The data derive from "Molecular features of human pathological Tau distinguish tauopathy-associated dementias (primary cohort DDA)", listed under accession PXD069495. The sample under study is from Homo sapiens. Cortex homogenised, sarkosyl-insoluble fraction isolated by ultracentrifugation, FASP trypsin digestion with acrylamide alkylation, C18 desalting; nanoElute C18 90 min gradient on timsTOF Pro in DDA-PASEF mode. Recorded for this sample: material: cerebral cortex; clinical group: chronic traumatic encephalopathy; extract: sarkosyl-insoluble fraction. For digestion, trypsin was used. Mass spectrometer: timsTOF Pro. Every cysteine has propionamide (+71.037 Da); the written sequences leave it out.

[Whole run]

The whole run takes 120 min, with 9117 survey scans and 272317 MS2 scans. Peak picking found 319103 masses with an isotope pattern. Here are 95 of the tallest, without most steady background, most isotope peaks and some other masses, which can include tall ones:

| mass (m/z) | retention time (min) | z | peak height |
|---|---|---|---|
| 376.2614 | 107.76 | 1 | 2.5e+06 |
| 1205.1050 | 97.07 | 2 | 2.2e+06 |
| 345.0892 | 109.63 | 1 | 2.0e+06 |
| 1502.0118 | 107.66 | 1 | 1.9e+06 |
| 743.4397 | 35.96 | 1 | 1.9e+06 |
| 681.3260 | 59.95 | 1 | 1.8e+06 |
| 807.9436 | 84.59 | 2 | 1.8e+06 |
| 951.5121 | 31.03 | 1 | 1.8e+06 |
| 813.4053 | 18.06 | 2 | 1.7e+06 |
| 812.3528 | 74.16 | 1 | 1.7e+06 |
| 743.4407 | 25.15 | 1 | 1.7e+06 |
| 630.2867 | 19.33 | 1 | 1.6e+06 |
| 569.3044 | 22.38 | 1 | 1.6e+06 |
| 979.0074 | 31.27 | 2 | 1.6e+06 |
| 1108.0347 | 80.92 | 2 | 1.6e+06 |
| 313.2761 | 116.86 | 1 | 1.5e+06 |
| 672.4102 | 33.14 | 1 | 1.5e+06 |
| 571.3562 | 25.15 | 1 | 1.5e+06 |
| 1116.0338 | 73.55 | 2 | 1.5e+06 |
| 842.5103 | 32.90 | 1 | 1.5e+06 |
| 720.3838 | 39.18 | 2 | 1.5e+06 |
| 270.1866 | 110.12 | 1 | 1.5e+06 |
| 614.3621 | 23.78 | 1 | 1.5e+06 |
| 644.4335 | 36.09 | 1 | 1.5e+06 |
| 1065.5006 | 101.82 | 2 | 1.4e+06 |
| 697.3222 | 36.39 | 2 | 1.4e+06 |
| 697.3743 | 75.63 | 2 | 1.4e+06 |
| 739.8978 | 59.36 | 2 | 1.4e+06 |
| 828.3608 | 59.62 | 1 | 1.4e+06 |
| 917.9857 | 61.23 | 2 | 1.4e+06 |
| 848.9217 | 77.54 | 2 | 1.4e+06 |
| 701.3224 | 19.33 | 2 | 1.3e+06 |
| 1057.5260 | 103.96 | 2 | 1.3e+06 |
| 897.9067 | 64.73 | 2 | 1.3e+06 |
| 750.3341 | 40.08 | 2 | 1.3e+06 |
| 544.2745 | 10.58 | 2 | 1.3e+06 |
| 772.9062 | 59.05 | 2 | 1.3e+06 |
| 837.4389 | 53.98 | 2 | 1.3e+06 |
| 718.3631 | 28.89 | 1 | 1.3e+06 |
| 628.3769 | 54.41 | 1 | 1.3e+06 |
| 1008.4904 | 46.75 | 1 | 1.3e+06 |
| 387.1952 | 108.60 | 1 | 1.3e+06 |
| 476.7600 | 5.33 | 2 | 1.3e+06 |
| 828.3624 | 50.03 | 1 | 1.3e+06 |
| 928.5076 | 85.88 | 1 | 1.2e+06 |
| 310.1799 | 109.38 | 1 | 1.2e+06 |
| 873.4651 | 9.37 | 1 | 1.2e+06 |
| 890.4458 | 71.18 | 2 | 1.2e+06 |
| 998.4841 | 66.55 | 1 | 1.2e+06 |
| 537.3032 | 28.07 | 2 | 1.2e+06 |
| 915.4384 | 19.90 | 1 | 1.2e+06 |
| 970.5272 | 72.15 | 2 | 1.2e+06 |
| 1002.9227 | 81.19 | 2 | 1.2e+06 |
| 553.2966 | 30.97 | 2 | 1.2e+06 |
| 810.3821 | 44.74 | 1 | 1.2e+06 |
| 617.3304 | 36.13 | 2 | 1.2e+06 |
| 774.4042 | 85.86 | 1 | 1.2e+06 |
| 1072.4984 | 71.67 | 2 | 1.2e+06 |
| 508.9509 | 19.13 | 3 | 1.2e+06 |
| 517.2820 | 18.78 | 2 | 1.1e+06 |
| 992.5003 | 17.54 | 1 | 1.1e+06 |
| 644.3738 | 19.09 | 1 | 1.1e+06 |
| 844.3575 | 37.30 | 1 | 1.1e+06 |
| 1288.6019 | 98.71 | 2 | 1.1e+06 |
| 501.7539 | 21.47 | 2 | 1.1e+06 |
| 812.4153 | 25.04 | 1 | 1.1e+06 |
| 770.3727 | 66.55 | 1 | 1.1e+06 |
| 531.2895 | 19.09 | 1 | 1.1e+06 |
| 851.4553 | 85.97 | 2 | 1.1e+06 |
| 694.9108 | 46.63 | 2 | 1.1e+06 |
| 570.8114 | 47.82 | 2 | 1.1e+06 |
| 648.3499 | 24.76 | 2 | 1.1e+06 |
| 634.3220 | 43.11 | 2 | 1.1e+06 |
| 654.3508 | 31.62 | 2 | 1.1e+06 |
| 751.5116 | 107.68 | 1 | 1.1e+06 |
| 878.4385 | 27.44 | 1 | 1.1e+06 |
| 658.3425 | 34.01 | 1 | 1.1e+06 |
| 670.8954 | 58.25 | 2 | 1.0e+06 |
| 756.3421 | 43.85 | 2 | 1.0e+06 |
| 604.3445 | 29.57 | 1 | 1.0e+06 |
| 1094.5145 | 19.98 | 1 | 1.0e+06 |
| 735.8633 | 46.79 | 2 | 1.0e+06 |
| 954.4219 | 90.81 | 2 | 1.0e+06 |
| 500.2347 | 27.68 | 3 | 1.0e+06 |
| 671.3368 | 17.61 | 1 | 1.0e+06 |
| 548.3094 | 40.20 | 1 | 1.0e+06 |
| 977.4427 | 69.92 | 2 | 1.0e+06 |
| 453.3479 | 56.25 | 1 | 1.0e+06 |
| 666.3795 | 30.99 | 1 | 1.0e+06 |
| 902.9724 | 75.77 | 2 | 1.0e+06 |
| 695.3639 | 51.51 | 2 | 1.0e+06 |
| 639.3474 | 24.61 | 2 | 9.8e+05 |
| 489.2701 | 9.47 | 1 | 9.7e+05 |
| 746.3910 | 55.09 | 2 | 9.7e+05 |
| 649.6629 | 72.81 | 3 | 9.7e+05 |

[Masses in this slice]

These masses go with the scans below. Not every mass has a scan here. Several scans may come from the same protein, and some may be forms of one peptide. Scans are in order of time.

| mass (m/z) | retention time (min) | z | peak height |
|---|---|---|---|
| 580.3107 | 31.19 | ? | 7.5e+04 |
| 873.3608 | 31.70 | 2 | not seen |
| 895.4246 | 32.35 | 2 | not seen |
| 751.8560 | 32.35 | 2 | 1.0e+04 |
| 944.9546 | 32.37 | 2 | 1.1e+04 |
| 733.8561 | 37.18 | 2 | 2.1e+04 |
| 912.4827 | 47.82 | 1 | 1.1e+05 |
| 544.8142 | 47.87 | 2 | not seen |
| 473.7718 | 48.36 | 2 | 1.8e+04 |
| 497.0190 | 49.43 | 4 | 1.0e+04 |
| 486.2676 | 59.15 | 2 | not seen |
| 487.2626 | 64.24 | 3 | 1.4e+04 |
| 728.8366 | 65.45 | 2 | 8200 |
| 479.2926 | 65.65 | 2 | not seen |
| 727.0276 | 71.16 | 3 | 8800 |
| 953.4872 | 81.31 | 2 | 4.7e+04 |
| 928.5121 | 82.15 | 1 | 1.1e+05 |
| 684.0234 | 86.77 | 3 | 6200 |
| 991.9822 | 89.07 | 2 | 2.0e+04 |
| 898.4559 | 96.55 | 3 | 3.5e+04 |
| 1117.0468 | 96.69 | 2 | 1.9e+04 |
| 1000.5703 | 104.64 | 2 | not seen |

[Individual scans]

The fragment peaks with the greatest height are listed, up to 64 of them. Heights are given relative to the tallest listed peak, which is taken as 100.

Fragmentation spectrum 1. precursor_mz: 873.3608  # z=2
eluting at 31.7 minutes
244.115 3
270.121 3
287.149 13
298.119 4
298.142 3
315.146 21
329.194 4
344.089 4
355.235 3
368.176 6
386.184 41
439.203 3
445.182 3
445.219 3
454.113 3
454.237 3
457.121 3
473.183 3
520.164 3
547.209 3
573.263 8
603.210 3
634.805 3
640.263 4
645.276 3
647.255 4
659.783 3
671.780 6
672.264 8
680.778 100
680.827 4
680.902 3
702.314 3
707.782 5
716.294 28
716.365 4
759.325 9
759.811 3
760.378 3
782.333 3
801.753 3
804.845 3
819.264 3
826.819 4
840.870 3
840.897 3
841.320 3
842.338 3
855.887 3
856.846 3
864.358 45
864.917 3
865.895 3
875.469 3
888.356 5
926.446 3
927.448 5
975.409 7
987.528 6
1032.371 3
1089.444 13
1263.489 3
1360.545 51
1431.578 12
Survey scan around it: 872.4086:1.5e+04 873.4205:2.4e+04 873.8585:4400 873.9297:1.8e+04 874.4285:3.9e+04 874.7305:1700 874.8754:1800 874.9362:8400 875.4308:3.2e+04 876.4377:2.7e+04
Candidate: QWAPCNSEGEEDGPR, confident
From: Paraneoplastic antigen-like protein 8B (PNMA8B, Q9ULN7)
Explained peaks:
244.115 3 unknown
270.121 3 unknown
287.149 13 a_2
298.119 4 b_2-NH3
298.142 3 unknown
315.146 21 b_2
329.194 4 y_3
344.089 4 unknown
355.235 3 unknown
368.176 6 b_3-H2O
386.184 41 b_3
439.203 3 unknown
445.182 3 unknown
445.219 3 unknown
454.113 3 unknown
454.237 3 unknown
457.121 3 unknown
473.183 3 internal PCNS
520.164 3 unknown
547.209 3 unknown
573.263 8 y_5
603.210 3 unknown
634.805 3 unknown
640.263 4 b_5-NH3
645.276 3 unknown
647.255 4 unknown
659.783 3 unknown
671.780 6 y_12-H2O++
672.264 8 y_12-NH3++
680.778 100 y_12++
680.827 4 unknown
680.902 3 unknown
702.314 3 y_6
707.782 5 y_13-NH3++
716.294 28 y_13++
716.365 4 unknown
759.325 9 y_7
759.811 3 unknown
760.378 3 unknown
782.333 3 unknown
801.753 3 unknown
804.845 3 unknown
819.264 3 unknown
826.819 4 unknown
840.870 3 unknown
840.897 3 unknown
841.320 3 b_7-NH3
842.338 3 unknown
855.887 3 unknown
856.846 3 unknown
864.358 45 precursor-H2O++
864.917 3 unknown
865.895 3 unknown
875.469 3 unknown
888.356 5 y_8
926.446 3 unknown
927.448 5 unknown
975.409 7 y_9
987.528 6 unknown
1032.371 3 unknown
1089.444 13 y_10
1263.489 3 y_11
1360.545 51 y_12
1431.578 12 y_13

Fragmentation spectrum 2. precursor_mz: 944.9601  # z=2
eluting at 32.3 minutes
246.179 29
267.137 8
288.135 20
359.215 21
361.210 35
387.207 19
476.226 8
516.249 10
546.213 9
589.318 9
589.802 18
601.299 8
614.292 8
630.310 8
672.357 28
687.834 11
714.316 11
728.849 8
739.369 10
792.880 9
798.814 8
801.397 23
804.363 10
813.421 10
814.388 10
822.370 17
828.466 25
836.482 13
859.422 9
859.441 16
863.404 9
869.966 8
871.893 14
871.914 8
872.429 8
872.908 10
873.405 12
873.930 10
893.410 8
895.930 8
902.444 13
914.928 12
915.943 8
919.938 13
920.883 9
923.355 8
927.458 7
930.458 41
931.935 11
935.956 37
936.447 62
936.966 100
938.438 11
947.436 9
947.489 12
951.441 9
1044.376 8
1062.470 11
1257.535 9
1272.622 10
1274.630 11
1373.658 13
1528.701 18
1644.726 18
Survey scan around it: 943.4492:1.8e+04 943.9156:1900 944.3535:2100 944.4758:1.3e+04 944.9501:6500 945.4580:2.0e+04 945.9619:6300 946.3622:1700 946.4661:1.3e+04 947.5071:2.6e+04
Candidate: VGMVETNSQDRPVDDVK, confident
From: Peptidyl-prolyl cis-trans isomerase-like 1 (PPIL1, Q9Y3C6)
Explained peaks:
246.179 29 y_2
267.137 8 unknown
288.135 20 b_3
359.215 21 unknown
361.210 35 y_3
387.207 19 b_4
476.226 8 y_4
516.249 10 b_5
546.213 9 unknown
589.318 9 unknown
589.802 18 unknown
601.299 8 unknown
614.292 8 unknown
630.310 8 unknown
672.357 28 y_6
687.834 11 unknown
714.316 11 b_7-NH3
728.849 8 unknown
739.369 10 unknown
792.880 9 y_14-NH3++
798.814 8 unknown
801.397 23 y_14++
804.363 10 unknown
813.421 10 unknown
814.388 10 unknown
822.370 17 b_15++
828.466 25 y_7
836.482 13 unknown
859.422 9 unknown
859.441 16 unknown
863.404 9 b_16-NH3++
869.966 8 unknown
871.893 14 unknown
871.914 8 b_16++
872.429 8 unknown
872.908 10 unknown
873.405 12 unknown
873.930 10 unknown
893.410 8 unknown
895.930 8 unknown
902.444 13 unknown
914.928 12 unknown
915.943 8 unknown
919.938 13 unknown
920.883 9 unknown
923.355 8 unknown
927.458 7 unknown
930.458 41 unknown
931.935 11 unknown
935.956 37 precursor-H2O++
936.447 62 precursor-NH3++
936.966 100 unknown
938.438 11 unknown
947.436 9 unknown
947.489 12 unknown
951.441 9 unknown
1044.376 8 unknown
1062.470 11 unknown
1257.535 9 unknown
1272.622 10 y_11
1274.630 11 unknown
1373.658 13 y_12
1528.701 18 b_14
1644.726 18 unknown

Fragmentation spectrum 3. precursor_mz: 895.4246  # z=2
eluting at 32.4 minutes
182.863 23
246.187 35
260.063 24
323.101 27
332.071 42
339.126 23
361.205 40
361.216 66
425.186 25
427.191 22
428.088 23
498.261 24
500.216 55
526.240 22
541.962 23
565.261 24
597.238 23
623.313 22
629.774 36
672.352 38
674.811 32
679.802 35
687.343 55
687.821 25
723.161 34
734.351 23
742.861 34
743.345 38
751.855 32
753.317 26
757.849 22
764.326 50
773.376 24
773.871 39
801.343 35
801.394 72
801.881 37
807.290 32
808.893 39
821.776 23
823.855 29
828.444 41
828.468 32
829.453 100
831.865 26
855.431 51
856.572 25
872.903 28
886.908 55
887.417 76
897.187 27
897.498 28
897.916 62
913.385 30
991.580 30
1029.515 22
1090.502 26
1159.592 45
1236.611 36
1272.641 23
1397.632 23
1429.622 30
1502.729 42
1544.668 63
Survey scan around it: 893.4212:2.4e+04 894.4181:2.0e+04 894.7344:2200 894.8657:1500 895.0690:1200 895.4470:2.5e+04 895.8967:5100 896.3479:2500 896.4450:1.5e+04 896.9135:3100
Compared with scan 2, the neutral mass is about 99.07 Da lighter. Shared peaks include that scan's y_3, y_6, y_7, y_11 and y_14++. Shifted by that mass: scan 2's b_14 to 1429.622 (b_13 here).
Candidate: GMVETNSQDRPVDDVK, confident
From: Peptidyl-prolyl cis-trans isomerase-like 1 (PPIL1, Q9Y3C6)
Explained peaks:
182.863 23 unknown
246.187 35 unknown
260.063 24 unknown
323.101 27 unknown
332.071 42 unknown
339.126 23 unknown
361.205 40 y_3
361.216 66 unknown
425.186 25 unknown
427.191 22 unknown
428.088 23 unknown
498.261 24 unknown
500.216 55 b_5-H2O
526.240 22 unknown
541.962 23 unknown
565.261 24 unknown
597.238 23 unknown
623.313 22 unknown
629.774 36 unknown
672.352 38 y_6
674.811 32 unknown
679.802 35 unknown
687.343 55 y_12++
687.821 25 unknown
723.161 34 unknown
734.351 23 unknown
742.861 34 y_13-H2O++
743.345 38 y_13-NH3++
751.855 32 y_13++
753.317 26 unknown
757.849 22 unknown
764.326 50 b_14-NH3++
773.376 24 unknown
773.871 39 unknown
801.343 35 unknown
801.394 72 y_14++
801.881 37 unknown
807.290 32 unknown
808.893 39 unknown
821.776 23 unknown
823.855 29 unknown
828.444 41 unknown
828.468 32 y_7
829.453 100 unknown
831.865 26 unknown
855.431 51 unknown
856.572 25 unknown
872.903 28 unknown
886.908 55 precursor-NH3++
887.417 76 precursor-NH3++ isotope
897.187 27 unknown
897.498 28 unknown
897.916 62 unknown
913.385 30 unknown
991.580 30 unknown
1029.515 22 unknown
1090.502 26 unknown
1159.592 45 unknown
1236.611 36 unknown
1272.641 23 y_11
1397.632 23 unknown
1429.622 30 b_13
1502.729 42 y_13
1544.668 63 b_14

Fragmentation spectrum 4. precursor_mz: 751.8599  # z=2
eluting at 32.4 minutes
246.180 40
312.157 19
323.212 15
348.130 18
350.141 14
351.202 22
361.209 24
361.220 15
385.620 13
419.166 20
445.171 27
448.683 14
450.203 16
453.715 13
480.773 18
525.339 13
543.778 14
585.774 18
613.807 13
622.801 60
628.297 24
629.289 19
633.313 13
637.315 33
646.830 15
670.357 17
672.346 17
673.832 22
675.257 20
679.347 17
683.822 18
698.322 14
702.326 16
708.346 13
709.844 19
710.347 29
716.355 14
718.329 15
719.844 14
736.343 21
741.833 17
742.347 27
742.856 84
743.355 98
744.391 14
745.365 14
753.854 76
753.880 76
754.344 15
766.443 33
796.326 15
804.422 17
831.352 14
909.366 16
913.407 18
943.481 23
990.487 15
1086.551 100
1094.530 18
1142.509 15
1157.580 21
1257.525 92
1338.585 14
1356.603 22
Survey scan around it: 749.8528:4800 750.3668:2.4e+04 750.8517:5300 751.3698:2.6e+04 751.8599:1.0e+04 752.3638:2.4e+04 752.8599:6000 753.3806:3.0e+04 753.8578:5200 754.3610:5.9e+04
Relative to scan 3, the neutral mass is about 287.13 Da lighter. Recurring here: that scan's y_3 and y_6. Shifted by that mass: that scan's b_13 to 1142.509 (b_10 here), b_14 to 1257.525 (b_11 here).
Candidate: ETNSQDRPVDDVK, confident
From: Peptidyl-prolyl cis-trans isomerase-like 1 (PPIL1, Q9Y3C6)
Explained peaks:
246.180 40 y_2
312.157 19 internal PVD
323.212 15 unknown
348.130 18 unknown
350.141 14 unknown
351.202 22 unknown
361.209 24 y_3
361.220 15 unknown
385.620 13 unknown
419.166 20 unknown
445.171 27 unknown
448.683 14 unknown
450.203 16 unknown
453.715 13 unknown
480.773 18 unknown
525.339 13 unknown
543.778 14 unknown
585.774 18 unknown
613.807 13 unknown
622.801 60 unknown
628.297 24 y_11-NH3++
629.289 19 unknown
633.313 13 unknown
637.315 33 unknown
646.830 15 unknown
670.357 17 unknown
672.346 17 y_6
673.832 22 unknown
675.257 20 b_6
679.347 17 unknown
683.822 18 unknown
698.322 14 unknown
702.326 16 unknown
708.346 13 unknown
709.844 19 unknown
710.347 29 unknown
716.355 14 unknown
718.329 15 unknown
719.844 14 unknown
736.343 21 unknown
741.833 17 unknown
742.347 27 unknown
742.856 84 precursor-H2O++
743.355 98 precursor-NH3++
744.391 14 unknown
745.365 14 unknown
753.854 76 unknown
753.880 76 unknown
754.344 15 unknown
766.443 33 unknown
796.326 15 unknown
804.422 17 unknown
831.352 14 b_7
909.366 16 unknown
913.407 18 unknown
943.481 23 y_8
990.487 15 unknown
1086.551 100 unknown
1094.530 18 unknown
1142.509 15 b_10
1157.580 21 unknown
1257.525 92 b_11
1338.585 14 b_12-H2O
1356.603 22 b_12

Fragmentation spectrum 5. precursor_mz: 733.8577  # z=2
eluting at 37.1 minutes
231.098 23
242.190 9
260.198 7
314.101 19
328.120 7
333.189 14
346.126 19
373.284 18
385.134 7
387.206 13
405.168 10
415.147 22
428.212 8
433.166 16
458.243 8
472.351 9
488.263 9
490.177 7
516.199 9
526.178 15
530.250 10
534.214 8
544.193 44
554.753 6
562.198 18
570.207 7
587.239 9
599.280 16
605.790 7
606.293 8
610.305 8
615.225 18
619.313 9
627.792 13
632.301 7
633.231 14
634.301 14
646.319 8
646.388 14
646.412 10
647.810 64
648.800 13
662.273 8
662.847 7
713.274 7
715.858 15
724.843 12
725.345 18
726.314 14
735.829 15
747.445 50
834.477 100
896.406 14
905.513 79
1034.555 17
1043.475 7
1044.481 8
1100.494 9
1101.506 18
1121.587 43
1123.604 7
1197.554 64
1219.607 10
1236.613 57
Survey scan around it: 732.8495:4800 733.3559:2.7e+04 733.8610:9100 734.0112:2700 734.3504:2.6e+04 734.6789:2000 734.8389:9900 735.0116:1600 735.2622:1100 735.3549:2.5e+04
Candidate: TEDSEASTCVIIK, confident
From: Prolyl endopeptidase-like (PREPL, Q4J6C6)
Explained peaks:
231.098 23 b_2
242.190 9 unknown
260.198 7 y_2
314.101 19 unknown
328.120 7 unknown
333.189 14 unknown
346.126 19 b_3
373.284 18 y_3
385.134 7 unknown
387.206 13 internal CVI
405.168 10 unknown
415.147 22 b_4-H2O
428.212 8 unknown
433.166 16 unknown
458.243 8 unknown
472.351 9 y_4
488.263 9 unknown
490.177 7 unknown
516.199 9 unknown
526.178 15 unknown
530.250 10 unknown
534.214 8 unknown
544.193 44 b_5-H2O
554.753 6 unknown
562.198 18 b_5
570.207 7 unknown
587.239 9 unknown
599.280 16 unknown
605.790 7 unknown
606.293 8 unknown
610.305 8 y_11-NH3++
615.225 18 b_6-H2O
619.313 9 unknown
627.792 13 unknown
632.301 7 unknown
633.231 14 b_6
634.301 14 unknown
646.319 8 unknown
646.388 14 y_5
646.412 10 unknown
647.810 64 unknown
648.800 13 unknown
662.273 8 unknown
662.847 7 unknown
713.274 7 unknown
715.858 15 unknown
724.843 12 precursor-H2O++
725.345 18 precursor-NH3++
726.314 14 unknown
735.829 15 unknown
747.445 50 y_6
834.477 100 y_7
896.406 14 unknown
905.513 79 y_8
1034.555 17 y_9
1043.475 7 unknown
1044.481 8 unknown
1100.494 9 unknown
1101.506 18 unknown
1121.587 43 y_10
1123.604 7 unknown
1197.554 64 unknown
1219.607 10 unknown
1236.613 57 y_11

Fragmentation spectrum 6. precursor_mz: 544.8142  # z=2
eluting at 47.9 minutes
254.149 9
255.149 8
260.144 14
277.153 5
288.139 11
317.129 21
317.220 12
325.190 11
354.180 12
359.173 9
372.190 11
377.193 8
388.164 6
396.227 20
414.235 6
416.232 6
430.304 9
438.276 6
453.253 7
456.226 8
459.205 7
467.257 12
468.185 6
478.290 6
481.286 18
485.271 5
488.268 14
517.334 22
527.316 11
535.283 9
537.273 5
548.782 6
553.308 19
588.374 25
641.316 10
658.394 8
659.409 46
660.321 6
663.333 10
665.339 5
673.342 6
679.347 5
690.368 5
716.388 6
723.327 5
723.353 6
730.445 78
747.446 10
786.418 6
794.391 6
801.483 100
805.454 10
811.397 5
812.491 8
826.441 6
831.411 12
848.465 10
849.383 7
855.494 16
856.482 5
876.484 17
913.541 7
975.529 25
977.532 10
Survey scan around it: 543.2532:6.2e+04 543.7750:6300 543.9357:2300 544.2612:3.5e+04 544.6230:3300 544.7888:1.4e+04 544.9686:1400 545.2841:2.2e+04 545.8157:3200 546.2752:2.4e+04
Candidate: LCAAAASILGK, confident
From: D-dopachrome decarboxylase (DDT, P30046) (or a close relative)
Explained peaks:
254.149 9 unknown
255.149 8 unknown
260.144 14 a_2
277.153 5 unknown
288.139 11 b_2
317.129 21 internal CAA
317.220 12 y_3
325.190 11 unknown
354.180 12 unknown
359.173 9 b_3
372.190 11 unknown
377.193 8 unknown
388.164 6 internal CAAA
396.227 20 unknown
414.235 6 unknown
416.232 6 unknown
430.304 9 y_4
438.276 6 unknown
453.253 7 unknown
456.226 8 unknown
459.205 7 unknown
467.257 12 unknown
468.185 6 unknown
478.290 6 unknown
481.286 18 unknown
485.271 5 unknown
488.268 14 y_10++
517.334 22 y_5
527.316 11 unknown
535.283 9 unknown
537.273 5 unknown
548.782 6 unknown
553.308 19 unknown
588.374 25 y_6
641.316 10 unknown
658.394 8 unknown
659.409 46 y_7
660.321 6 unknown
663.333 10 unknown
665.339 5 unknown
673.342 6 unknown
679.347 5 unknown
690.368 5 unknown
716.388 6 unknown
723.327 5 unknown
723.353 6 unknown
730.445 78 y_8
747.446 10 unknown
786.418 6 unknown
794.391 6 unknown
801.483 100 y_9
805.454 10 unknown
811.397 5 unknown
812.491 8 unknown
826.441 6 unknown
831.411 12 unknown
848.465 10 unknown
849.383 7 unknown
855.494 16 unknown
856.482 5 unknown
876.484 17 unknown
913.541 7 unknown
975.529 25 y_10
977.532 10 unknown

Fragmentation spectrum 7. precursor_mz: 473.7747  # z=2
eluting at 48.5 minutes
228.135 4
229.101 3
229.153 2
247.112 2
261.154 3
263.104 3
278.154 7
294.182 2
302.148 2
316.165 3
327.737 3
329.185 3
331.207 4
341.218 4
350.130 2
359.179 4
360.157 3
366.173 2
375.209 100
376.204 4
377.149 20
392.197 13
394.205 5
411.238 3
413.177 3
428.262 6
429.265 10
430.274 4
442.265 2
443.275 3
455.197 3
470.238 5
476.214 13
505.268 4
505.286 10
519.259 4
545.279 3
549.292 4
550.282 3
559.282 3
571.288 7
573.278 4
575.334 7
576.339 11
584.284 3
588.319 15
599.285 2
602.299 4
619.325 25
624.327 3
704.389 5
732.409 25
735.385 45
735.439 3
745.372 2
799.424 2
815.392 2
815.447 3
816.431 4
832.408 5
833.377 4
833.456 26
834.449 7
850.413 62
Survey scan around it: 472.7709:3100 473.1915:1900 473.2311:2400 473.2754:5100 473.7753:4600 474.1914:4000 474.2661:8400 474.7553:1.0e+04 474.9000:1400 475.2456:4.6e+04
Candidate: LTINIMNK, confident
From: Prolyl endopeptidase-like (PREPL, Q4J6C6)
Explained peaks:
228.135 4 unknown
229.101 3 unknown
229.153 2 unknown
247.112 2 unknown
261.154 3 y_2
263.104 3 unknown
278.154 7 unknown
294.182 2 unknown
302.148 2 unknown
316.165 3 unknown
327.737 3 unknown
329.185 3 internal TIN
331.207 4 unknown
341.218 4 internal INI
350.130 2 unknown
359.179 4 unknown
360.157 3 unknown
366.173 2 unknown
375.209 100 unknown
376.204 4 unknown
377.149 20 unknown
392.197 13 y_3
394.205 5 unknown
411.238 3 unknown
413.177 3 unknown
428.262 6 unknown
429.265 10 unknown
430.274 4 unknown
442.265 2 b_4
443.275 3 unknown
455.197 3 unknown
470.238 5 unknown
476.214 13 unknown
505.268 4 unknown
505.286 10 y_4
519.259 4 unknown
545.279 3 unknown
549.292 4 unknown
550.282 3 unknown
559.282 3 unknown
571.288 7 unknown
573.278 4 unknown
575.334 7 unknown
576.339 11 unknown
584.284 3 unknown
588.319 15 unknown
599.285 2 unknown
602.299 4 y_5-NH3
619.325 25 y_5
624.327 3 unknown
704.389 5 unknown
732.409 25 y_6
735.385 45 unknown
735.439 3 unknown
745.372 2 unknown
799.424 2 unknown
815.392 2 unknown
815.447 3 y_7-H2O
816.431 4 y_7-NH3
832.408 5 unknown
833.377 4 unknown
833.456 26 y_7
834.449 7 unknown
850.413 62 unknown

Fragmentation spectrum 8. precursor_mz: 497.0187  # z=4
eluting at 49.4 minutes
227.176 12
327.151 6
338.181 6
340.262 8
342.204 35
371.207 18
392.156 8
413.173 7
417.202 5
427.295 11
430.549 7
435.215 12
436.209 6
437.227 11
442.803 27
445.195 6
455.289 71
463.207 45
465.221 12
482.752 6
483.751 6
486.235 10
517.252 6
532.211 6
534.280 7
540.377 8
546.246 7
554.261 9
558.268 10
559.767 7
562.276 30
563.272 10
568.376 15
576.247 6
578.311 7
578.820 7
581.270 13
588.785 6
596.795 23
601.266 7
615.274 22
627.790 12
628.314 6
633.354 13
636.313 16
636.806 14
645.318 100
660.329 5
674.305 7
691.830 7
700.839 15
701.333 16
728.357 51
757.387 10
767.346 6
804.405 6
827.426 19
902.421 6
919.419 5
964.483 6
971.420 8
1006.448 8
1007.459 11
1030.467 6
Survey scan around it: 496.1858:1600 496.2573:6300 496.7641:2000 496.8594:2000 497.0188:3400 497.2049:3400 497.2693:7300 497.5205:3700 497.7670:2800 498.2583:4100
Candidate: IILDIQPGGNHVIEDSHK, confident
From: Prolyl endopeptidase-like (PREPL, Q4J6C6)
Explained peaks:
227.176 12 b_2
327.151 6 unknown
338.181 6 unknown
340.262 8 b_3
342.204 35 internal ILD
371.207 18 y_3
392.156 8 unknown
413.173 7 unknown
417.202 5 unknown
427.295 11 a_4
430.549 7 y_12+++
435.215 12 unknown
436.209 6 unknown
437.227 11 unknown
442.803 27 unknown
445.195 6 internal IEDS
455.289 71 b_4
463.207 45 internal PGGNH
465.221 12 unknown
482.752 6 y_8++
483.751 6 unknown
486.235 10 y_4
517.252 6 unknown
532.211 6 unknown
534.280 7 unknown
540.377 8 a_5
546.246 7 unknown
554.261 9 unknown
558.268 10 unknown
559.767 7 y_10-NH3++
562.276 30 internal PGGNHV
563.272 10 unknown
568.376 15 b_5
576.247 6 unknown
578.311 7 unknown
578.820 7 unknown
581.270 13 unknown
588.785 6 unknown
596.795 23 y_11++
601.266 7 unknown
615.274 22 y_5
627.790 12 unknown
628.314 6 unknown
633.354 13 unknown
636.313 16 y_12-H2O++
636.806 14 y_12-NH3++
645.318 100 y_12++
660.329 5 unknown
674.305 7 unknown
691.830 7 unknown
700.839 15 y_13-NH3++
701.333 16 unknown
728.357 51 y_6
757.387 10 y_14-NH3++
767.346 6 unknown
804.405 6 unknown
827.426 19 y_7
902.421 6 unknown
919.419 5 unknown
964.483 6 y_8
971.420 8 unknown
1006.448 8 unknown
1007.459 11 unknown
1030.467 6 unknown

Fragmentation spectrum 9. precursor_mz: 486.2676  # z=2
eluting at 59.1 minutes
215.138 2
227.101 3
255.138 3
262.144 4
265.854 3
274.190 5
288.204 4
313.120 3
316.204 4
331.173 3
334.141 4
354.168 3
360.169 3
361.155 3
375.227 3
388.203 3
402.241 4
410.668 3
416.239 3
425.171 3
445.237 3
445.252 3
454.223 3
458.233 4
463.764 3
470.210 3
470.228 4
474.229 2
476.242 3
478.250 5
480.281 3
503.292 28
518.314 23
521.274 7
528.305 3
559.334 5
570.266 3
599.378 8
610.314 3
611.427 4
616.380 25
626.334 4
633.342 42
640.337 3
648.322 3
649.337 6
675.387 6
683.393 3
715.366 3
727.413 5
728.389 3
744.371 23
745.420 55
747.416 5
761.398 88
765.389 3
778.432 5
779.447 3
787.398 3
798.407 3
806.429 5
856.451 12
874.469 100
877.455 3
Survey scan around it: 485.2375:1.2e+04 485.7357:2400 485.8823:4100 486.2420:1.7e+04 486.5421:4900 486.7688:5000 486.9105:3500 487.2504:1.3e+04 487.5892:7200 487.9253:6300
Candidate: PEEITNLR, confident
From: Leucine-rich repeat-containing protein 40 (LRRC40, Q9H9A6)
Explained peaks:
215.138 2 internal IT
227.101 3 b_2
255.138 3 unknown
262.144 4 unknown
265.854 3 unknown
274.190 5 unknown
288.204 4 y_2
313.120 3 unknown
316.204 4 unknown
331.173 3 unknown
334.141 4 unknown
354.168 3 unknown
360.169 3 unknown
361.155 3 unknown
375.227 3 unknown
388.203 3 unknown
402.241 4 y_3
410.668 3 unknown
416.239 3 unknown
425.171 3 unknown
445.237 3 unknown
445.252 3 unknown
454.223 3 unknown
458.233 4 unknown
463.764 3 unknown
470.210 3 unknown
470.228 4 unknown
474.229 2 unknown
476.242 3 unknown
478.250 5 unknown
480.281 3 unknown
503.292 28 y_4
518.314 23 unknown
521.274 7 unknown
528.305 3 unknown
559.334 5 unknown
570.266 3 b_5
599.378 8 unknown
610.314 3 unknown
611.427 4 unknown
616.380 25 y_5
626.334 4 unknown
633.342 42 unknown
640.337 3 unknown
648.322 3 unknown
649.337 6 unknown
675.387 6 unknown
683.393 3 unknown
715.366 3 unknown
727.413 5 y_6-H2O
728.389 3 y_6-NH3
744.371 23 unknown
745.420 55 y_6
747.416 5 unknown
761.398 88 unknown
765.389 3 unknown
778.432 5 unknown
779.447 3 unknown
787.398 3 unknown
798.407 3 unknown
806.429 5 unknown
856.451 12 y_7-H2O
874.469 100 y_7
877.455 3 unknown

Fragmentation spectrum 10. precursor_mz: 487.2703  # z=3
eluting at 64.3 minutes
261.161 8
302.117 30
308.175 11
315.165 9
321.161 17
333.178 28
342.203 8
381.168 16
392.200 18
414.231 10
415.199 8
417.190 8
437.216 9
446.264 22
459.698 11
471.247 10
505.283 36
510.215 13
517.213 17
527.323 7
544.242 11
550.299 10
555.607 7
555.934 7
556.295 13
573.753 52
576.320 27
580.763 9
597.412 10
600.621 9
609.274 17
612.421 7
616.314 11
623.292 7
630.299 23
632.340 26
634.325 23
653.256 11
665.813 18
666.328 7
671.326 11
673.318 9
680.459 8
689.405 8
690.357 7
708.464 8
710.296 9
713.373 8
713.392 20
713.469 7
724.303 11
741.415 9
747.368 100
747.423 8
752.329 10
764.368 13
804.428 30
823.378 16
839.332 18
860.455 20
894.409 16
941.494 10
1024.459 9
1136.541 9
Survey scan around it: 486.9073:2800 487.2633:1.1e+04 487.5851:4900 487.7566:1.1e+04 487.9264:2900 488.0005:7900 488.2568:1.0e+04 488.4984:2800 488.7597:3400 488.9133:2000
Candidate: KLN(deam)GLADLEACIK, leaning
From: Prolyl endopeptidase-like (PREPL, Q4J6C6), if the peptide is right
Explained peaks:
261.161 8 unknown
302.117 30 unknown
308.175 11 unknown
315.165 9 unknown
321.161 17 unknown
333.178 28 unknown
342.203 8 unknown
381.168 16 unknown
392.200 18 unknown
414.231 10 b_4
415.199 8 unknown
417.190 8 unknown
437.216 9 unknown
446.264 22 unknown
459.698 11 unknown
471.247 10 unknown
505.283 36 y_4
510.215 13 unknown
517.213 17 unknown
527.323 7 b_5
544.242 11 unknown
550.299 10 unknown
555.607 7 unknown
555.934 7 unknown
556.295 13 unknown
573.753 52 unknown
576.320 27 unknown
580.763 9 unknown
597.412 10 unknown
600.621 9 unknown
609.274 17 unknown
612.421 7 unknown
616.314 11 y_5-H2O
623.292 7 unknown
630.299 23 unknown
632.340 26 unknown
634.325 23 y_5
653.256 11 unknown
665.813 18 unknown
666.328 7 unknown
671.326 11 unknown
673.318 9 unknown
680.459 8 unknown
689.405 8 unknown
690.357 7 unknown
708.464 8 unknown
710.296 9 unknown
713.373 8 unknown
713.392 20 b_7
713.469 7 unknown
724.303 11 unknown
741.415 9 unknown
747.368 100 unknown
747.423 8 y_6
752.329 10 unknown
764.368 13 unknown
804.428 30 unknown
823.378 16 unknown
839.332 18 unknown
860.455 20 unknown
894.409 16 unknown
941.494 10 unknown
1024.459 9 unknown
1136.541 9 unknown

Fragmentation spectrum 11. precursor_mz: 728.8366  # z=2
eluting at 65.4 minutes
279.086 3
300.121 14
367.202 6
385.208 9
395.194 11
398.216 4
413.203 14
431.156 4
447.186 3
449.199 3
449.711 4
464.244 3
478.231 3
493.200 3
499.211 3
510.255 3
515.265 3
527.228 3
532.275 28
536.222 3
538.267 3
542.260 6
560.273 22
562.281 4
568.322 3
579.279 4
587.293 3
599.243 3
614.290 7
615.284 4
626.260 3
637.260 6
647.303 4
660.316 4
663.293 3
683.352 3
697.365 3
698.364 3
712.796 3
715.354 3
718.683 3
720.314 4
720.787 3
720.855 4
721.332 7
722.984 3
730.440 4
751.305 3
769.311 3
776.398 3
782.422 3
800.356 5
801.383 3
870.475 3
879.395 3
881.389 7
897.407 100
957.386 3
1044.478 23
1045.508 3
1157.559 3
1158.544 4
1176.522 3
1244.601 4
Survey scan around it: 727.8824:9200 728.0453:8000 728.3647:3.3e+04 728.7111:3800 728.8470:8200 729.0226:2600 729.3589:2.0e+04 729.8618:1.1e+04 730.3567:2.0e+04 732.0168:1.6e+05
Candidate: PDSLFPADSEHNK, confident
From: Mitogen-activated protein kinase 10 (MAPK10, P53779)
Explained peaks:
279.086 3 unknown
300.121 14 b_3
367.202 6 unknown
385.208 9 a_4
395.194 11 b_4-H2O
398.216 4 y_3
413.203 14 b_4
431.156 4 unknown
447.186 3 unknown
449.199 3 unknown
449.711 4 unknown
464.244 3 unknown
478.231 3 unknown
493.200 3 unknown
499.211 3 unknown
510.255 3 unknown
515.265 3 unknown
527.228 3 unknown
532.275 28 a_5
536.222 3 unknown
538.267 3 unknown
542.260 6 b_5-H2O
560.273 22 b_5
562.281 4 unknown
568.322 3 unknown
579.279 4 y_10++
587.293 3 unknown
599.243 3 unknown
614.290 7 y_5
615.284 4 unknown
626.260 3 unknown
637.260 6 internal PADSEH
647.303 4 unknown
660.316 4 unknown
663.293 3 unknown
683.352 3 unknown
697.365 3 unknown
698.364 3 unknown
712.796 3 unknown
715.354 3 unknown
718.683 3 unknown
720.314 4 unknown
720.787 3 unknown
720.855 4 unknown
721.332 7 unknown
722.984 3 unknown
730.440 4 unknown
751.305 3 unknown
769.311 3 unknown
776.398 3 unknown
782.422 3 unknown
800.356 5 y_7
801.383 3 unknown
870.475 3 unknown
879.395 3 y_8-H2O
881.389 7 unknown
897.407 100 y_8
957.386 3 unknown
1044.478 23 y_9
1045.508 3 unknown
1157.559 3 y_10
1158.544 4 unknown
1176.522 3 unknown
1244.601 4 y_11

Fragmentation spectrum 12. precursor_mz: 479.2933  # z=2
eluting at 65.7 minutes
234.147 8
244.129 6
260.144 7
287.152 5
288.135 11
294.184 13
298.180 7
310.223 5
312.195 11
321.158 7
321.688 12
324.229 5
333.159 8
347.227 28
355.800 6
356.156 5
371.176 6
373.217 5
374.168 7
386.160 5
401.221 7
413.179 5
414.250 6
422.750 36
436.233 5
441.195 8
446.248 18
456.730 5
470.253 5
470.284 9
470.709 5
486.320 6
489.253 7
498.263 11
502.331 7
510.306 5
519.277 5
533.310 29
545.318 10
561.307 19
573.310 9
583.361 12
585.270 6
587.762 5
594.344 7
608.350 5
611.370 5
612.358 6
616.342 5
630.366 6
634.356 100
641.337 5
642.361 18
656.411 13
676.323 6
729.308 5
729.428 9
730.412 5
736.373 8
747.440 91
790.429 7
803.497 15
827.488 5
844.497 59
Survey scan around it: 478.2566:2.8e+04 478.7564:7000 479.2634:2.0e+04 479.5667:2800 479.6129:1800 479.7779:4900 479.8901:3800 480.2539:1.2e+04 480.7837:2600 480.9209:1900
Candidate: LPLTWLSK, confident
From: NADH-ubiquinone oxidoreductase chain 4 (MT-ND4, P03905)
Explained peaks:
234.147 8 y_2
244.129 6 unknown
260.144 7 unknown
287.152 5 unknown
288.135 11 internal TW
294.184 13 internal PLT-H2O
298.180 7 unknown
310.223 5 unknown
312.195 11 internal PLT
321.158 7 unknown
321.688 12 unknown
324.229 5 b_3
333.159 8 unknown
347.227 28 y_3
355.800 6 unknown
356.156 5 unknown
371.176 6 unknown
373.217 5 unknown
374.168 7 unknown
386.160 5 unknown
401.221 7 internal LTW
413.179 5 unknown
414.250 6 unknown
422.750 36 y_7++
436.233 5 unknown
441.195 8 unknown
446.248 18 unknown
456.730 5 unknown
470.253 5 unknown
470.284 9 precursor-H2O++
470.709 5 unknown
486.320 6 unknown
489.253 7 unknown
498.263 11 unknown
502.331 7 unknown
510.306 5 unknown
519.277 5 unknown
533.310 29 y_4
545.318 10 unknown
561.307 19 unknown
573.310 9 unknown
583.361 12 unknown
585.270 6 unknown
587.762 5 unknown
594.344 7 unknown
608.350 5 unknown
611.370 5 unknown
612.358 6 unknown
616.342 5 y_5-H2O
630.366 6 unknown
634.356 100 y_5
641.337 5 unknown
642.361 18 unknown
656.411 13 unknown
676.323 6 unknown
729.308 5 unknown
729.428 9 y_6-H2O
730.412 5 y_6-NH3
736.373 8 unknown
747.440 91 y_6
790.429 7 unknown
803.497 15 unknown
827.488 5 unknown
844.497 59 y_7

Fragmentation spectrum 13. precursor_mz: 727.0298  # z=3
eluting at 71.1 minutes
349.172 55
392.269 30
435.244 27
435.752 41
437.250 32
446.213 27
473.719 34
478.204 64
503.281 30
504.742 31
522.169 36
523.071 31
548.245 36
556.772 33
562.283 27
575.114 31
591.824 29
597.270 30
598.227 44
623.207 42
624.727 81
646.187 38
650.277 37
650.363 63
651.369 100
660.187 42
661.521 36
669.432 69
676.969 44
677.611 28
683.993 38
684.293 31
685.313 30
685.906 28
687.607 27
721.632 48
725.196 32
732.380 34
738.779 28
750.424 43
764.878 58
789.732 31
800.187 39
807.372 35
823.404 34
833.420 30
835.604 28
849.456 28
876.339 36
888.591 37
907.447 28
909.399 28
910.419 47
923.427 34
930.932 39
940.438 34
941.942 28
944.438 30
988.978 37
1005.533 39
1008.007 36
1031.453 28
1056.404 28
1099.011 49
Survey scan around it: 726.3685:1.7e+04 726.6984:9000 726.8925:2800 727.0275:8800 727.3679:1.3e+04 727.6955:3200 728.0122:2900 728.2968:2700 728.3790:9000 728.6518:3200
Candidate: HSLWYSTAQILPGSRGSYR, tentative
From: TBC1 domain family member 26 (TBC1D26, Q86UD7), if the peptide is right
Explained peaks:
349.172 55 unknown
392.269 30 unknown
435.244 27 unknown
435.752 41 unknown
437.250 32 unknown
446.213 27 unknown
473.719 34 b_8++
478.204 64 unknown
503.281 30 unknown
504.742 31 unknown
522.169 36 unknown
523.071 31 unknown
548.245 36 unknown
556.772 33 unknown
562.283 27 unknown
575.114 31 unknown
591.824 29 unknown
597.270 30 unknown
598.227 44 unknown
623.207 42 unknown
624.727 81 unknown
646.187 38 unknown
650.277 37 unknown
650.363 63 unknown
651.369 100 unknown
660.187 42 unknown
661.521 36 unknown
669.432 69 unknown
676.969 44 unknown
677.611 28 unknown
683.993 38 unknown
684.293 31 unknown
685.313 30 unknown
685.906 28 unknown
687.607 27 unknown
721.632 48 unknown
725.196 32 unknown
732.380 34 unknown
738.779 28 unknown
750.424 43 unknown
764.878 58 unknown
789.732 31 unknown
800.187 39 unknown
807.372 35 unknown
823.404 34 unknown
833.420 30 unknown
835.604 28 unknown
849.456 28 b_15++
876.339 36 unknown
888.591 37 unknown
907.447 28 unknown
909.399 28 unknown
910.419 47 unknown
923.427 34 unknown
930.932 39 unknown
940.438 34 unknown
941.942 28 unknown
944.438 30 unknown
988.978 37 unknown
1005.533 39 unknown
1008.007 36 unknown
1031.453 28 unknown
1056.404 28 unknown
1099.011 49 unknown

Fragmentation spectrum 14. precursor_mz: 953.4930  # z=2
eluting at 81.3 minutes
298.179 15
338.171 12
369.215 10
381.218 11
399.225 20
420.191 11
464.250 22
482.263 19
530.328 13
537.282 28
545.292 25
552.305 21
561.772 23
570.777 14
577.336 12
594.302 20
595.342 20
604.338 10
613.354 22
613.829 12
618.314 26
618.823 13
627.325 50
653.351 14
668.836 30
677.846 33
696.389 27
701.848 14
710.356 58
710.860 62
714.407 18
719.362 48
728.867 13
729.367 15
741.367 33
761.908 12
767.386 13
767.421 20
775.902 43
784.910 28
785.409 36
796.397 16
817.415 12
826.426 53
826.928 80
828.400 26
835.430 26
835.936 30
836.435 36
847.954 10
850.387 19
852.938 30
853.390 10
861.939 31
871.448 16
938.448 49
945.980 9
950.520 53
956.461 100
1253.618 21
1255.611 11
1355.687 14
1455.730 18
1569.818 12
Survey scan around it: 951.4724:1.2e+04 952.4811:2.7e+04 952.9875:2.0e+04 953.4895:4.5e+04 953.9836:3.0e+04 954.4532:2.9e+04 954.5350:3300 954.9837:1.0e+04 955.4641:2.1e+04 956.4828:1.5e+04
Candidate: TLHGQGFSQPSLTTLTAF, confident
From: Prolyl endopeptidase-like (PREPL, Q4J6C6)
Explained peaks:
298.179 15 internal PSL
338.171 12 y_3
369.215 10 unknown
381.218 11 unknown
399.225 20 internal PSLT
420.191 11 internal QGFS
464.250 22 unknown
482.263 19 unknown
530.328 13 unknown
537.282 28 b_5
545.292 25 unknown
552.305 21 y_5
561.772 23 b_11-H2O++
570.777 14 b_11++
577.336 12 unknown
594.302 20 b_6
595.342 20 unknown
604.338 10 unknown
613.354 22 internal PSLTTL
613.829 12 unknown
618.314 26 b_12-H2O++
618.823 13 unknown
627.325 50 b_12++
653.351 14 y_6
668.836 30 b_13-H2O++
677.846 33 b_13++
696.389 27 unknown
701.848 14 unknown
710.356 58 unknown
710.860 62 unknown
714.407 18 unknown
719.362 48 b_14-H2O++
728.867 13 unknown
729.367 15 unknown
741.367 33 b_7
761.908 12 unknown
767.386 13 unknown
767.421 20 unknown
775.902 43 b_15-H2O++
784.910 28 b_15++
785.409 36 b_15++ isotope
796.397 16 unknown
817.415 12 unknown
826.426 53 b_16-H2O++
826.928 80 b_16-NH3++
828.400 26 b_8
835.430 26 b_16++
835.936 30 b_16++ isotope
836.435 36 b_16++ 2nd isotope
847.954 10 unknown
850.387 19 unknown
852.938 30 unknown
853.390 10 unknown
861.939 31 b_17-H2O++
871.448 16 unknown
938.448 49 b_9-H2O
945.980 9 unknown
950.520 53 y_9
956.461 100 b_9
1253.618 21 b_12
1255.611 11 unknown
1355.687 14 unknown
1455.730 18 b_14
1569.818 12 unknown

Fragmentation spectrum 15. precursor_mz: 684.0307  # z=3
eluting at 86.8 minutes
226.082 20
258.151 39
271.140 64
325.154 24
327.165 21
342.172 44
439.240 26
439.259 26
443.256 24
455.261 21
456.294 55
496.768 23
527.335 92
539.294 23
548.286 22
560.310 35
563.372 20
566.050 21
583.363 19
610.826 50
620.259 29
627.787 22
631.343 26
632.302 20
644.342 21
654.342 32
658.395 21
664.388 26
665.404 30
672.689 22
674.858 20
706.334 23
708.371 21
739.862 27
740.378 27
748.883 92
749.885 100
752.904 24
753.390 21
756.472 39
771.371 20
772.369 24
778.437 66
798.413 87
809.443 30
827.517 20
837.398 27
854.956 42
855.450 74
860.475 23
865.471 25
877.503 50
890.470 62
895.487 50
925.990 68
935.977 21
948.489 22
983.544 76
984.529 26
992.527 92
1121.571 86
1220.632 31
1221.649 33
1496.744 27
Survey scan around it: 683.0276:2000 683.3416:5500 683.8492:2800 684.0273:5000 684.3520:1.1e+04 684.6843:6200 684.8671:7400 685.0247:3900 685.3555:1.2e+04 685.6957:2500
Candidate: AQAALVEFVEDVNHAAIPR, confident
From: Paraneoplastic antigen-like protein 8B (PNMA8B, Q9ULN7)
Explained peaks:
226.082 20 unknown
258.151 39 unknown
271.140 64 b_3
325.154 24 b_4-NH3
327.165 21 unknown
342.172 44 b_4
439.240 26 unknown
439.259 26 y_8++
443.256 24 unknown
455.261 21 b_5
456.294 55 y_4
496.768 23 y_9++
527.335 92 y_5
539.294 23 unknown
548.286 22 unknown
560.310 35 unknown
563.372 20 unknown
566.050 21 unknown
583.363 19 unknown
610.826 50 y_11++
620.259 29 unknown
627.787 22 unknown
631.343 26 unknown
632.302 20 unknown
644.342 21 unknown
654.342 32 unknown
658.395 21 unknown
664.388 26 y_6
665.404 30 unknown
672.689 22 unknown
674.858 20 unknown
706.334 23 unknown
708.371 21 unknown
739.862 27 y_13-H2O++
740.378 27 unknown
748.883 92 y_13++
749.885 100 unknown
752.904 24 unknown
753.390 21 unknown
756.472 39 unknown
771.371 20 unknown
772.369 24 unknown
778.437 66 y_7
798.413 87 y_14++
809.443 30 unknown
827.517 20 unknown
837.398 27 unknown
854.956 42 y_15++
855.450 74 unknown
860.475 23 y_8-NH3
865.471 25 unknown
877.503 50 y_8
890.470 62 y_16++
895.487 50 unknown
925.990 68 y_17++
935.977 21 unknown
948.489 22 unknown
983.544 76 unknown
984.529 26 unknown
992.527 92 y_9
1121.571 86 y_10
1220.632 31 y_11
1221.649 33 unknown
1496.744 27 y_13

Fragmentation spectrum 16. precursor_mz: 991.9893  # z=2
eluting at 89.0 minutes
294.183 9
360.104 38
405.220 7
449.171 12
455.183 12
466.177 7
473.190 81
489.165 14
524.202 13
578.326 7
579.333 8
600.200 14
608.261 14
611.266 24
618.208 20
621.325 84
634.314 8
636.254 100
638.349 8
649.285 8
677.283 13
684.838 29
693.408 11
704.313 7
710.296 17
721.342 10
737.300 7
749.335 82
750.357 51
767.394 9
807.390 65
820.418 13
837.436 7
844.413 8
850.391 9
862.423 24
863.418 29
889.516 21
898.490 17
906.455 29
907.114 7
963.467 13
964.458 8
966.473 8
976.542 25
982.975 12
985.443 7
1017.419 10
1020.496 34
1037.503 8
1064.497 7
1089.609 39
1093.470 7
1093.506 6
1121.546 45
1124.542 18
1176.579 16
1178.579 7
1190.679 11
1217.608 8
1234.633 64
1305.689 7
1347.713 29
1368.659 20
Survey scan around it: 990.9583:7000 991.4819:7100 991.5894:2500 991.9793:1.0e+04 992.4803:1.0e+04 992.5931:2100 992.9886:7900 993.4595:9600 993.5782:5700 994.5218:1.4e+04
Candidate: DDELYILTNVGEPTEFK, confident
From: Prolyl endopeptidase-like (PREPL, Q4J6C6)
Explained peaks:
294.183 9 y_2
360.104 38 b_3
405.220 7 y_3-H2O
449.171 12 unknown
455.183 12 b_4-H2O
466.177 7 unknown
473.190 81 b_4
489.165 14 unknown
524.202 13 unknown
578.326 7 unknown
579.333 8 unknown
600.200 14 unknown
608.261 14 a_5
611.266 24 unknown
618.208 20 unknown
621.325 84 y_5
634.314 8 unknown
636.254 100 b_5
638.349 8 unknown
649.285 8 unknown
677.283 13 unknown
684.838 29 unknown
693.408 11 unknown
704.313 7 unknown
710.296 17 unknown
721.342 10 a_6
737.300 7 unknown
749.335 82 b_6
750.357 51 y_6
767.394 9 unknown
807.390 65 y_7
820.418 13 unknown
837.436 7 unknown
844.413 8 b_7-H2O
850.391 9 unknown
862.423 24 b_7
863.418 29 unknown
889.516 21 unknown
898.490 17 unknown
906.455 29 y_8
907.114 7 unknown
963.467 13 b_8
964.458 8 unknown
966.473 8 unknown
976.542 25 unknown
982.975 12 precursor-H2O++
985.443 7 unknown
1017.419 10 unknown
1020.496 34 y_9
1037.503 8 unknown
1064.497 7 unknown
1089.609 39 unknown
1093.470 7 unknown
1093.506 6 unknown
1121.546 45 y_10
1124.542 18 unknown
1176.579 16 b_10
1178.579 7 unknown
1190.679 11 unknown
1217.608 8 y_11-NH3
1234.633 64 y_11
1305.689 7 unknown
1347.713 29 y_12
1368.659 20 unknown

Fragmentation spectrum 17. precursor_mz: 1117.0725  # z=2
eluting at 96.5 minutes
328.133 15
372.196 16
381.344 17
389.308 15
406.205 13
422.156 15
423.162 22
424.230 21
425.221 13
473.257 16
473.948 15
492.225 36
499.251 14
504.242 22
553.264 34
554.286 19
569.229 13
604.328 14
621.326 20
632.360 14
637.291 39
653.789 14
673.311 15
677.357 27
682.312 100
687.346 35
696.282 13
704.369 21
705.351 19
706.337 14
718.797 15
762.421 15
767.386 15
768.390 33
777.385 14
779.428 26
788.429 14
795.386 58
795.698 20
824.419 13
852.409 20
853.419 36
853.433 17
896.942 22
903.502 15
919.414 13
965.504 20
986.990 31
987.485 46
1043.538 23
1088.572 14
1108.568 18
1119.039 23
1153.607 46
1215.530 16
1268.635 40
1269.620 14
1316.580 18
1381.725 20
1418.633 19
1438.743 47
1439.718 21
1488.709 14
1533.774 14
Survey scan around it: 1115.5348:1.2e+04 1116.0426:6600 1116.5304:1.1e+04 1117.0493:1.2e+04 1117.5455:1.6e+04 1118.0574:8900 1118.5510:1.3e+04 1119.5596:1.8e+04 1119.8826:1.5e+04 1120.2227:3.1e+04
Candidate: FLYEELGLDSTSVFEDLKK, confident
From: Prolyl endopeptidase-like (PREPL, Q4J6C6)
Explained peaks:
328.133 15 unknown
372.196 16 unknown
381.344 17 unknown
389.308 15 unknown
406.205 13 b_3-H2O
422.156 15 internal YEE
423.162 22 unknown
424.230 21 b_3
425.221 13 unknown
473.257 16 unknown
473.948 15 unknown
492.225 36 unknown
499.251 14 unknown
504.242 22 unknown
553.264 34 b_4
554.286 19 unknown
569.229 13 unknown
604.328 14 unknown
621.326 20 unknown
632.360 14 y_5
637.291 39 unknown
653.789 14 unknown
673.311 15 unknown
677.357 27 unknown
682.312 100 b_5
687.346 35 unknown
696.282 13 unknown
704.369 21 unknown
705.351 19 unknown
706.337 14 unknown
718.797 15 unknown
762.421 15 unknown
767.386 15 unknown
768.390 33 unknown
777.385 14 b_6-H2O
779.428 26 y_6
788.429 14 unknown
795.386 58 b_6
795.698 20 unknown
824.419 13 a_7
852.409 20 b_7
853.419 36 unknown
853.433 17 unknown
896.942 22 y_16-NH3++
903.502 15 unknown
919.414 13 unknown
965.504 20 b_8
986.990 31 y_17++
987.485 46 y_17++ isotope
1043.538 23 y_18++
1088.572 14 unknown
1108.568 18 precursor-NH3++
1119.039 23 unknown
1153.607 46 y_10
1215.530 16 unknown
1268.635 40 y_11
1269.620 14 unknown
1316.580 18 unknown
1381.725 20 y_12
1418.633 19 unknown
1438.743 47 y_13
1439.718 21 unknown
1488.709 14 unknown
1533.774 14 unknown

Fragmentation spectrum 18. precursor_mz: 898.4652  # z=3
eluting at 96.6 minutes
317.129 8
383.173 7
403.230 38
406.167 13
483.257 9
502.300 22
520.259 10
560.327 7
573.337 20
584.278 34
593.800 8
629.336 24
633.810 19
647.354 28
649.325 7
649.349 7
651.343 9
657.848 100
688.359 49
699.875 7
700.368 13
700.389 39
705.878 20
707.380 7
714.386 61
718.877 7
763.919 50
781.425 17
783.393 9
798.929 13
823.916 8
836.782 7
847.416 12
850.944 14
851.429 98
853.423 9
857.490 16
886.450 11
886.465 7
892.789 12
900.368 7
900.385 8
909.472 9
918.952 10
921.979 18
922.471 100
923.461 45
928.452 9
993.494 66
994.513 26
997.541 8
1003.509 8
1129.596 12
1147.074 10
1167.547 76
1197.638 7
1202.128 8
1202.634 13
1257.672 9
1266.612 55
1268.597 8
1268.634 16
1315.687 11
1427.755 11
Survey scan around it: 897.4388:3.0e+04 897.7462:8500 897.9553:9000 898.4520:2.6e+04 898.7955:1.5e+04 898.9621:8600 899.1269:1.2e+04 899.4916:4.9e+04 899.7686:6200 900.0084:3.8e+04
Candidate: YQNLKPIGSGAQGIVCAAYDAVLDR, confident
From: Mitogen-activated protein kinase 10 (MAPK10, P53779)
Explained peaks:
317.129 8 internal CAA
383.173 7 unknown
403.230 38 y_3
406.167 13 b_3
483.257 9 internal PIGSGA
502.300 22 y_4
520.259 10 unknown
560.327 7 unknown
573.337 20 y_5
584.278 34 y_10++
593.800 8 unknown
629.336 24 b_12++
633.810 19 y_11++
647.354 28 b_5
649.325 7 b_13-NH3++
649.349 7 unknown
651.343 9 unknown
657.848 100 b_13++
688.359 49 y_6
699.875 7 unknown
700.368 13 unknown
700.389 39 unknown
705.878 20 b_14-NH3++
707.380 7 unknown
714.386 61 b_14++
718.877 7 y_13++
763.919 50 b_15++
781.425 17 unknown
783.393 9 unknown
798.929 13 unknown
823.916 8 unknown
836.782 7 unknown
847.416 12 unknown
850.944 14 b_16++
851.429 98 y_7
853.423 9 unknown
857.490 16 b_7
886.450 11 unknown
886.465 7 b_17++
892.789 12 precursor-NH3+++
900.368 7 unknown
900.385 8 unknown
909.472 9 unknown
918.952 10 y_18++
921.979 18 b_18++
922.471 100 y_8
923.461 45 unknown
928.452 9 unknown
993.494 66 y_9
994.513 26 b_19-H2O++
997.541 8 unknown
1003.509 8 b_19++
1129.596 12 b_11
1147.074 10 unknown
1167.547 76 y_10
1197.638 7 unknown
1202.128 8 unknown
1202.634 13 b_23++
1257.672 9 b_12
1266.612 55 y_11
1268.597 8 unknown
1268.634 16 unknown
1315.687 11 unknown
1427.755 11 b_14

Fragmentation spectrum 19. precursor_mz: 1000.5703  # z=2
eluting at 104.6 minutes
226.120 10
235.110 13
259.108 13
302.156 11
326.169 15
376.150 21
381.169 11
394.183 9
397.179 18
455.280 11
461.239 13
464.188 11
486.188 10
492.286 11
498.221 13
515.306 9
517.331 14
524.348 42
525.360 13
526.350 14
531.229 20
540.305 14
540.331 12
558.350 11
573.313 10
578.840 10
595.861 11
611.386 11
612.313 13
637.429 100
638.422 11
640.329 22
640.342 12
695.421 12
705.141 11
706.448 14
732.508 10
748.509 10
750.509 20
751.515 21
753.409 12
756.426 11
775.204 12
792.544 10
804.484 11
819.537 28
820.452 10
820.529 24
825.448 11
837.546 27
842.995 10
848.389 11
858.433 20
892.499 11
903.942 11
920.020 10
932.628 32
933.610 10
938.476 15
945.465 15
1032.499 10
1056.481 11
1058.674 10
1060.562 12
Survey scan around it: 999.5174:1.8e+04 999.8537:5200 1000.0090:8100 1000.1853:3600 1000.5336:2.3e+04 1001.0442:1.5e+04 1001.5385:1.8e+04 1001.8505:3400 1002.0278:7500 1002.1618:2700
Candidate: LSPILLLSLNPDIITGFSS, fairly confident
From: NADH-ubiquinone oxidoreductase chain 4 (MT-ND4, P03905)
Explained peaks:
226.120 10 unknown
235.110 13 unknown
259.108 13 unknown
302.156 11 unknown
326.169 15 internal PDI
376.150 21 unknown
381.169 11 unknown
394.183 9 unknown
397.179 18 y_4
455.280 11 unknown
461.239 13 unknown
464.188 11 unknown
486.188 10 unknown
492.286 11 unknown
498.221 13 y_5
515.306 9 unknown
517.331 14 unknown
524.348 42 b_5
525.360 13 unknown
526.350 14 unknown
531.229 20 unknown
540.305 14 internal PDIIT
540.331 12 unknown
558.350 11 unknown
573.313 10 unknown
578.840 10 unknown
595.861 11 unknown
611.386 11 unknown
612.313 13 unknown
637.429 100 b_6
638.422 11 unknown
640.329 22 unknown
640.342 12 unknown
695.421 12 unknown
705.141 11 unknown
706.448 14 unknown
732.508 10 b_7-H2O
748.509 10 unknown
750.509 20 b_7
751.515 21 unknown
753.409 12 unknown
756.426 11 unknown
775.204 12 unknown
792.544 10 unknown
804.484 11 unknown
819.537 28 b_8-H2O
820.452 10 unknown
820.529 24 unknown
825.448 11 unknown
837.546 27 b_8
842.995 10 unknown
848.389 11 unknown
858.433 20 unknown
892.499 11 unknown
903.942 11 unknown
920.020 10 unknown
932.628 32 b_9-H2O
933.610 10 unknown
938.476 15 unknown
945.465 15 unknown
1032.499 10 y_10-H2O
1056.481 11 unknown
1058.674 10 unknown
1060.562 12 unknown

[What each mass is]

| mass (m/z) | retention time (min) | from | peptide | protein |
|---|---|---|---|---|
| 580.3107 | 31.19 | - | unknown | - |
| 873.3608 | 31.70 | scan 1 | QWAPCNSEGEEDGPR | PNMA8B |
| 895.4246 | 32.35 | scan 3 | GMVETNSQDRPVDDVK | PPIL1 |
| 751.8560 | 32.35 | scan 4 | ETNSQDRPVDDVK | PPIL1 |
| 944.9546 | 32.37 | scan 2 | VGMVETNSQDRPVDDVK | PPIL1 |
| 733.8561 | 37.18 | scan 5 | TEDSEASTCVIIK | PREPL |
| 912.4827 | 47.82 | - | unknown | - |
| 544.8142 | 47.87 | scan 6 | LCAAAASILGK | DDT (or a close relative) |
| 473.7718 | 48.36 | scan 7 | LTINIMNK | PREPL |
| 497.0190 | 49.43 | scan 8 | IILDIQPGGNHVIEDSHK | PREPL |
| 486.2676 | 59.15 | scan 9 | PEEITNLR | LRRC40 |
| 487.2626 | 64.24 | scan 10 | KLN(deam)GLADLEACIK (uncertain) | PREPL, if the peptide is right |
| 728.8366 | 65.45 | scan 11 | PDSLFPADSEHNK | MAPK10 |
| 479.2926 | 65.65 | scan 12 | LPLTWLSK | MT-ND4 |
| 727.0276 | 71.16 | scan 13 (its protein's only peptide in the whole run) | HSLWYSTAQILPGSRGSYR (uncertain) | TBC1D26, if the peptide is right (rests on one peptide) |
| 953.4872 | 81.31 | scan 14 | TLHGQGFSQPSLTTLTAF | PREPL |
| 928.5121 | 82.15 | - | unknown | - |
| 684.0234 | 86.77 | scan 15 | AQAALVEFVEDVNHAAIPR | PNMA8B |
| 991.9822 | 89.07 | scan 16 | DDELYILTNVGEPTEFK | PREPL |
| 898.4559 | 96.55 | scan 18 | YQNLKPIGSGAQGIVCAAYDAVLDR | MAPK10 |
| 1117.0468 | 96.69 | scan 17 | FLYEELGLDSTSVFEDLKK | PREPL |
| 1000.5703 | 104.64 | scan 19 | LSPILLLSLNPDIITGFSS | MT-ND4 |

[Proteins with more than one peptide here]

- Scans 1 and 15: 2 peptides of Paraneoplastic antigen-like protein 8B (PNMA8B, Q9ULN7). These scans cover residues 62-80 and 237-251 of its 635 residues.
- Scans 2, 3 and 4: 3 peptides of Peptidyl-prolyl cis-trans isomerase-like 1 (PPIL1, Q9Y3C6). These scans cover residues 142-158 of its 166 residues.
- Scans 5, 7, 8, 14, 16 and 17: 6 peptides of Prolyl endopeptidase-like (PREPL, Q4J6C6). These scans cover residues 176-188, 265-272, 307-323, 541-558, 680-697 and 705-723 of its 727 residues. Scan 10 may belong here too.
- Scans 11 and 18: 2 peptides of Mitogen-activated protein kinase 10 (MAPK10, P53779). These scans cover residues 64-88 and 314-326 of its 464 residues.
- Scans 12 and 19: 2 peptides of NADH-ubiquinone oxidoreductase chain 4 (MT-ND4, P03905). These scans cover residues 12-19 and 441-459 of its 459 residues.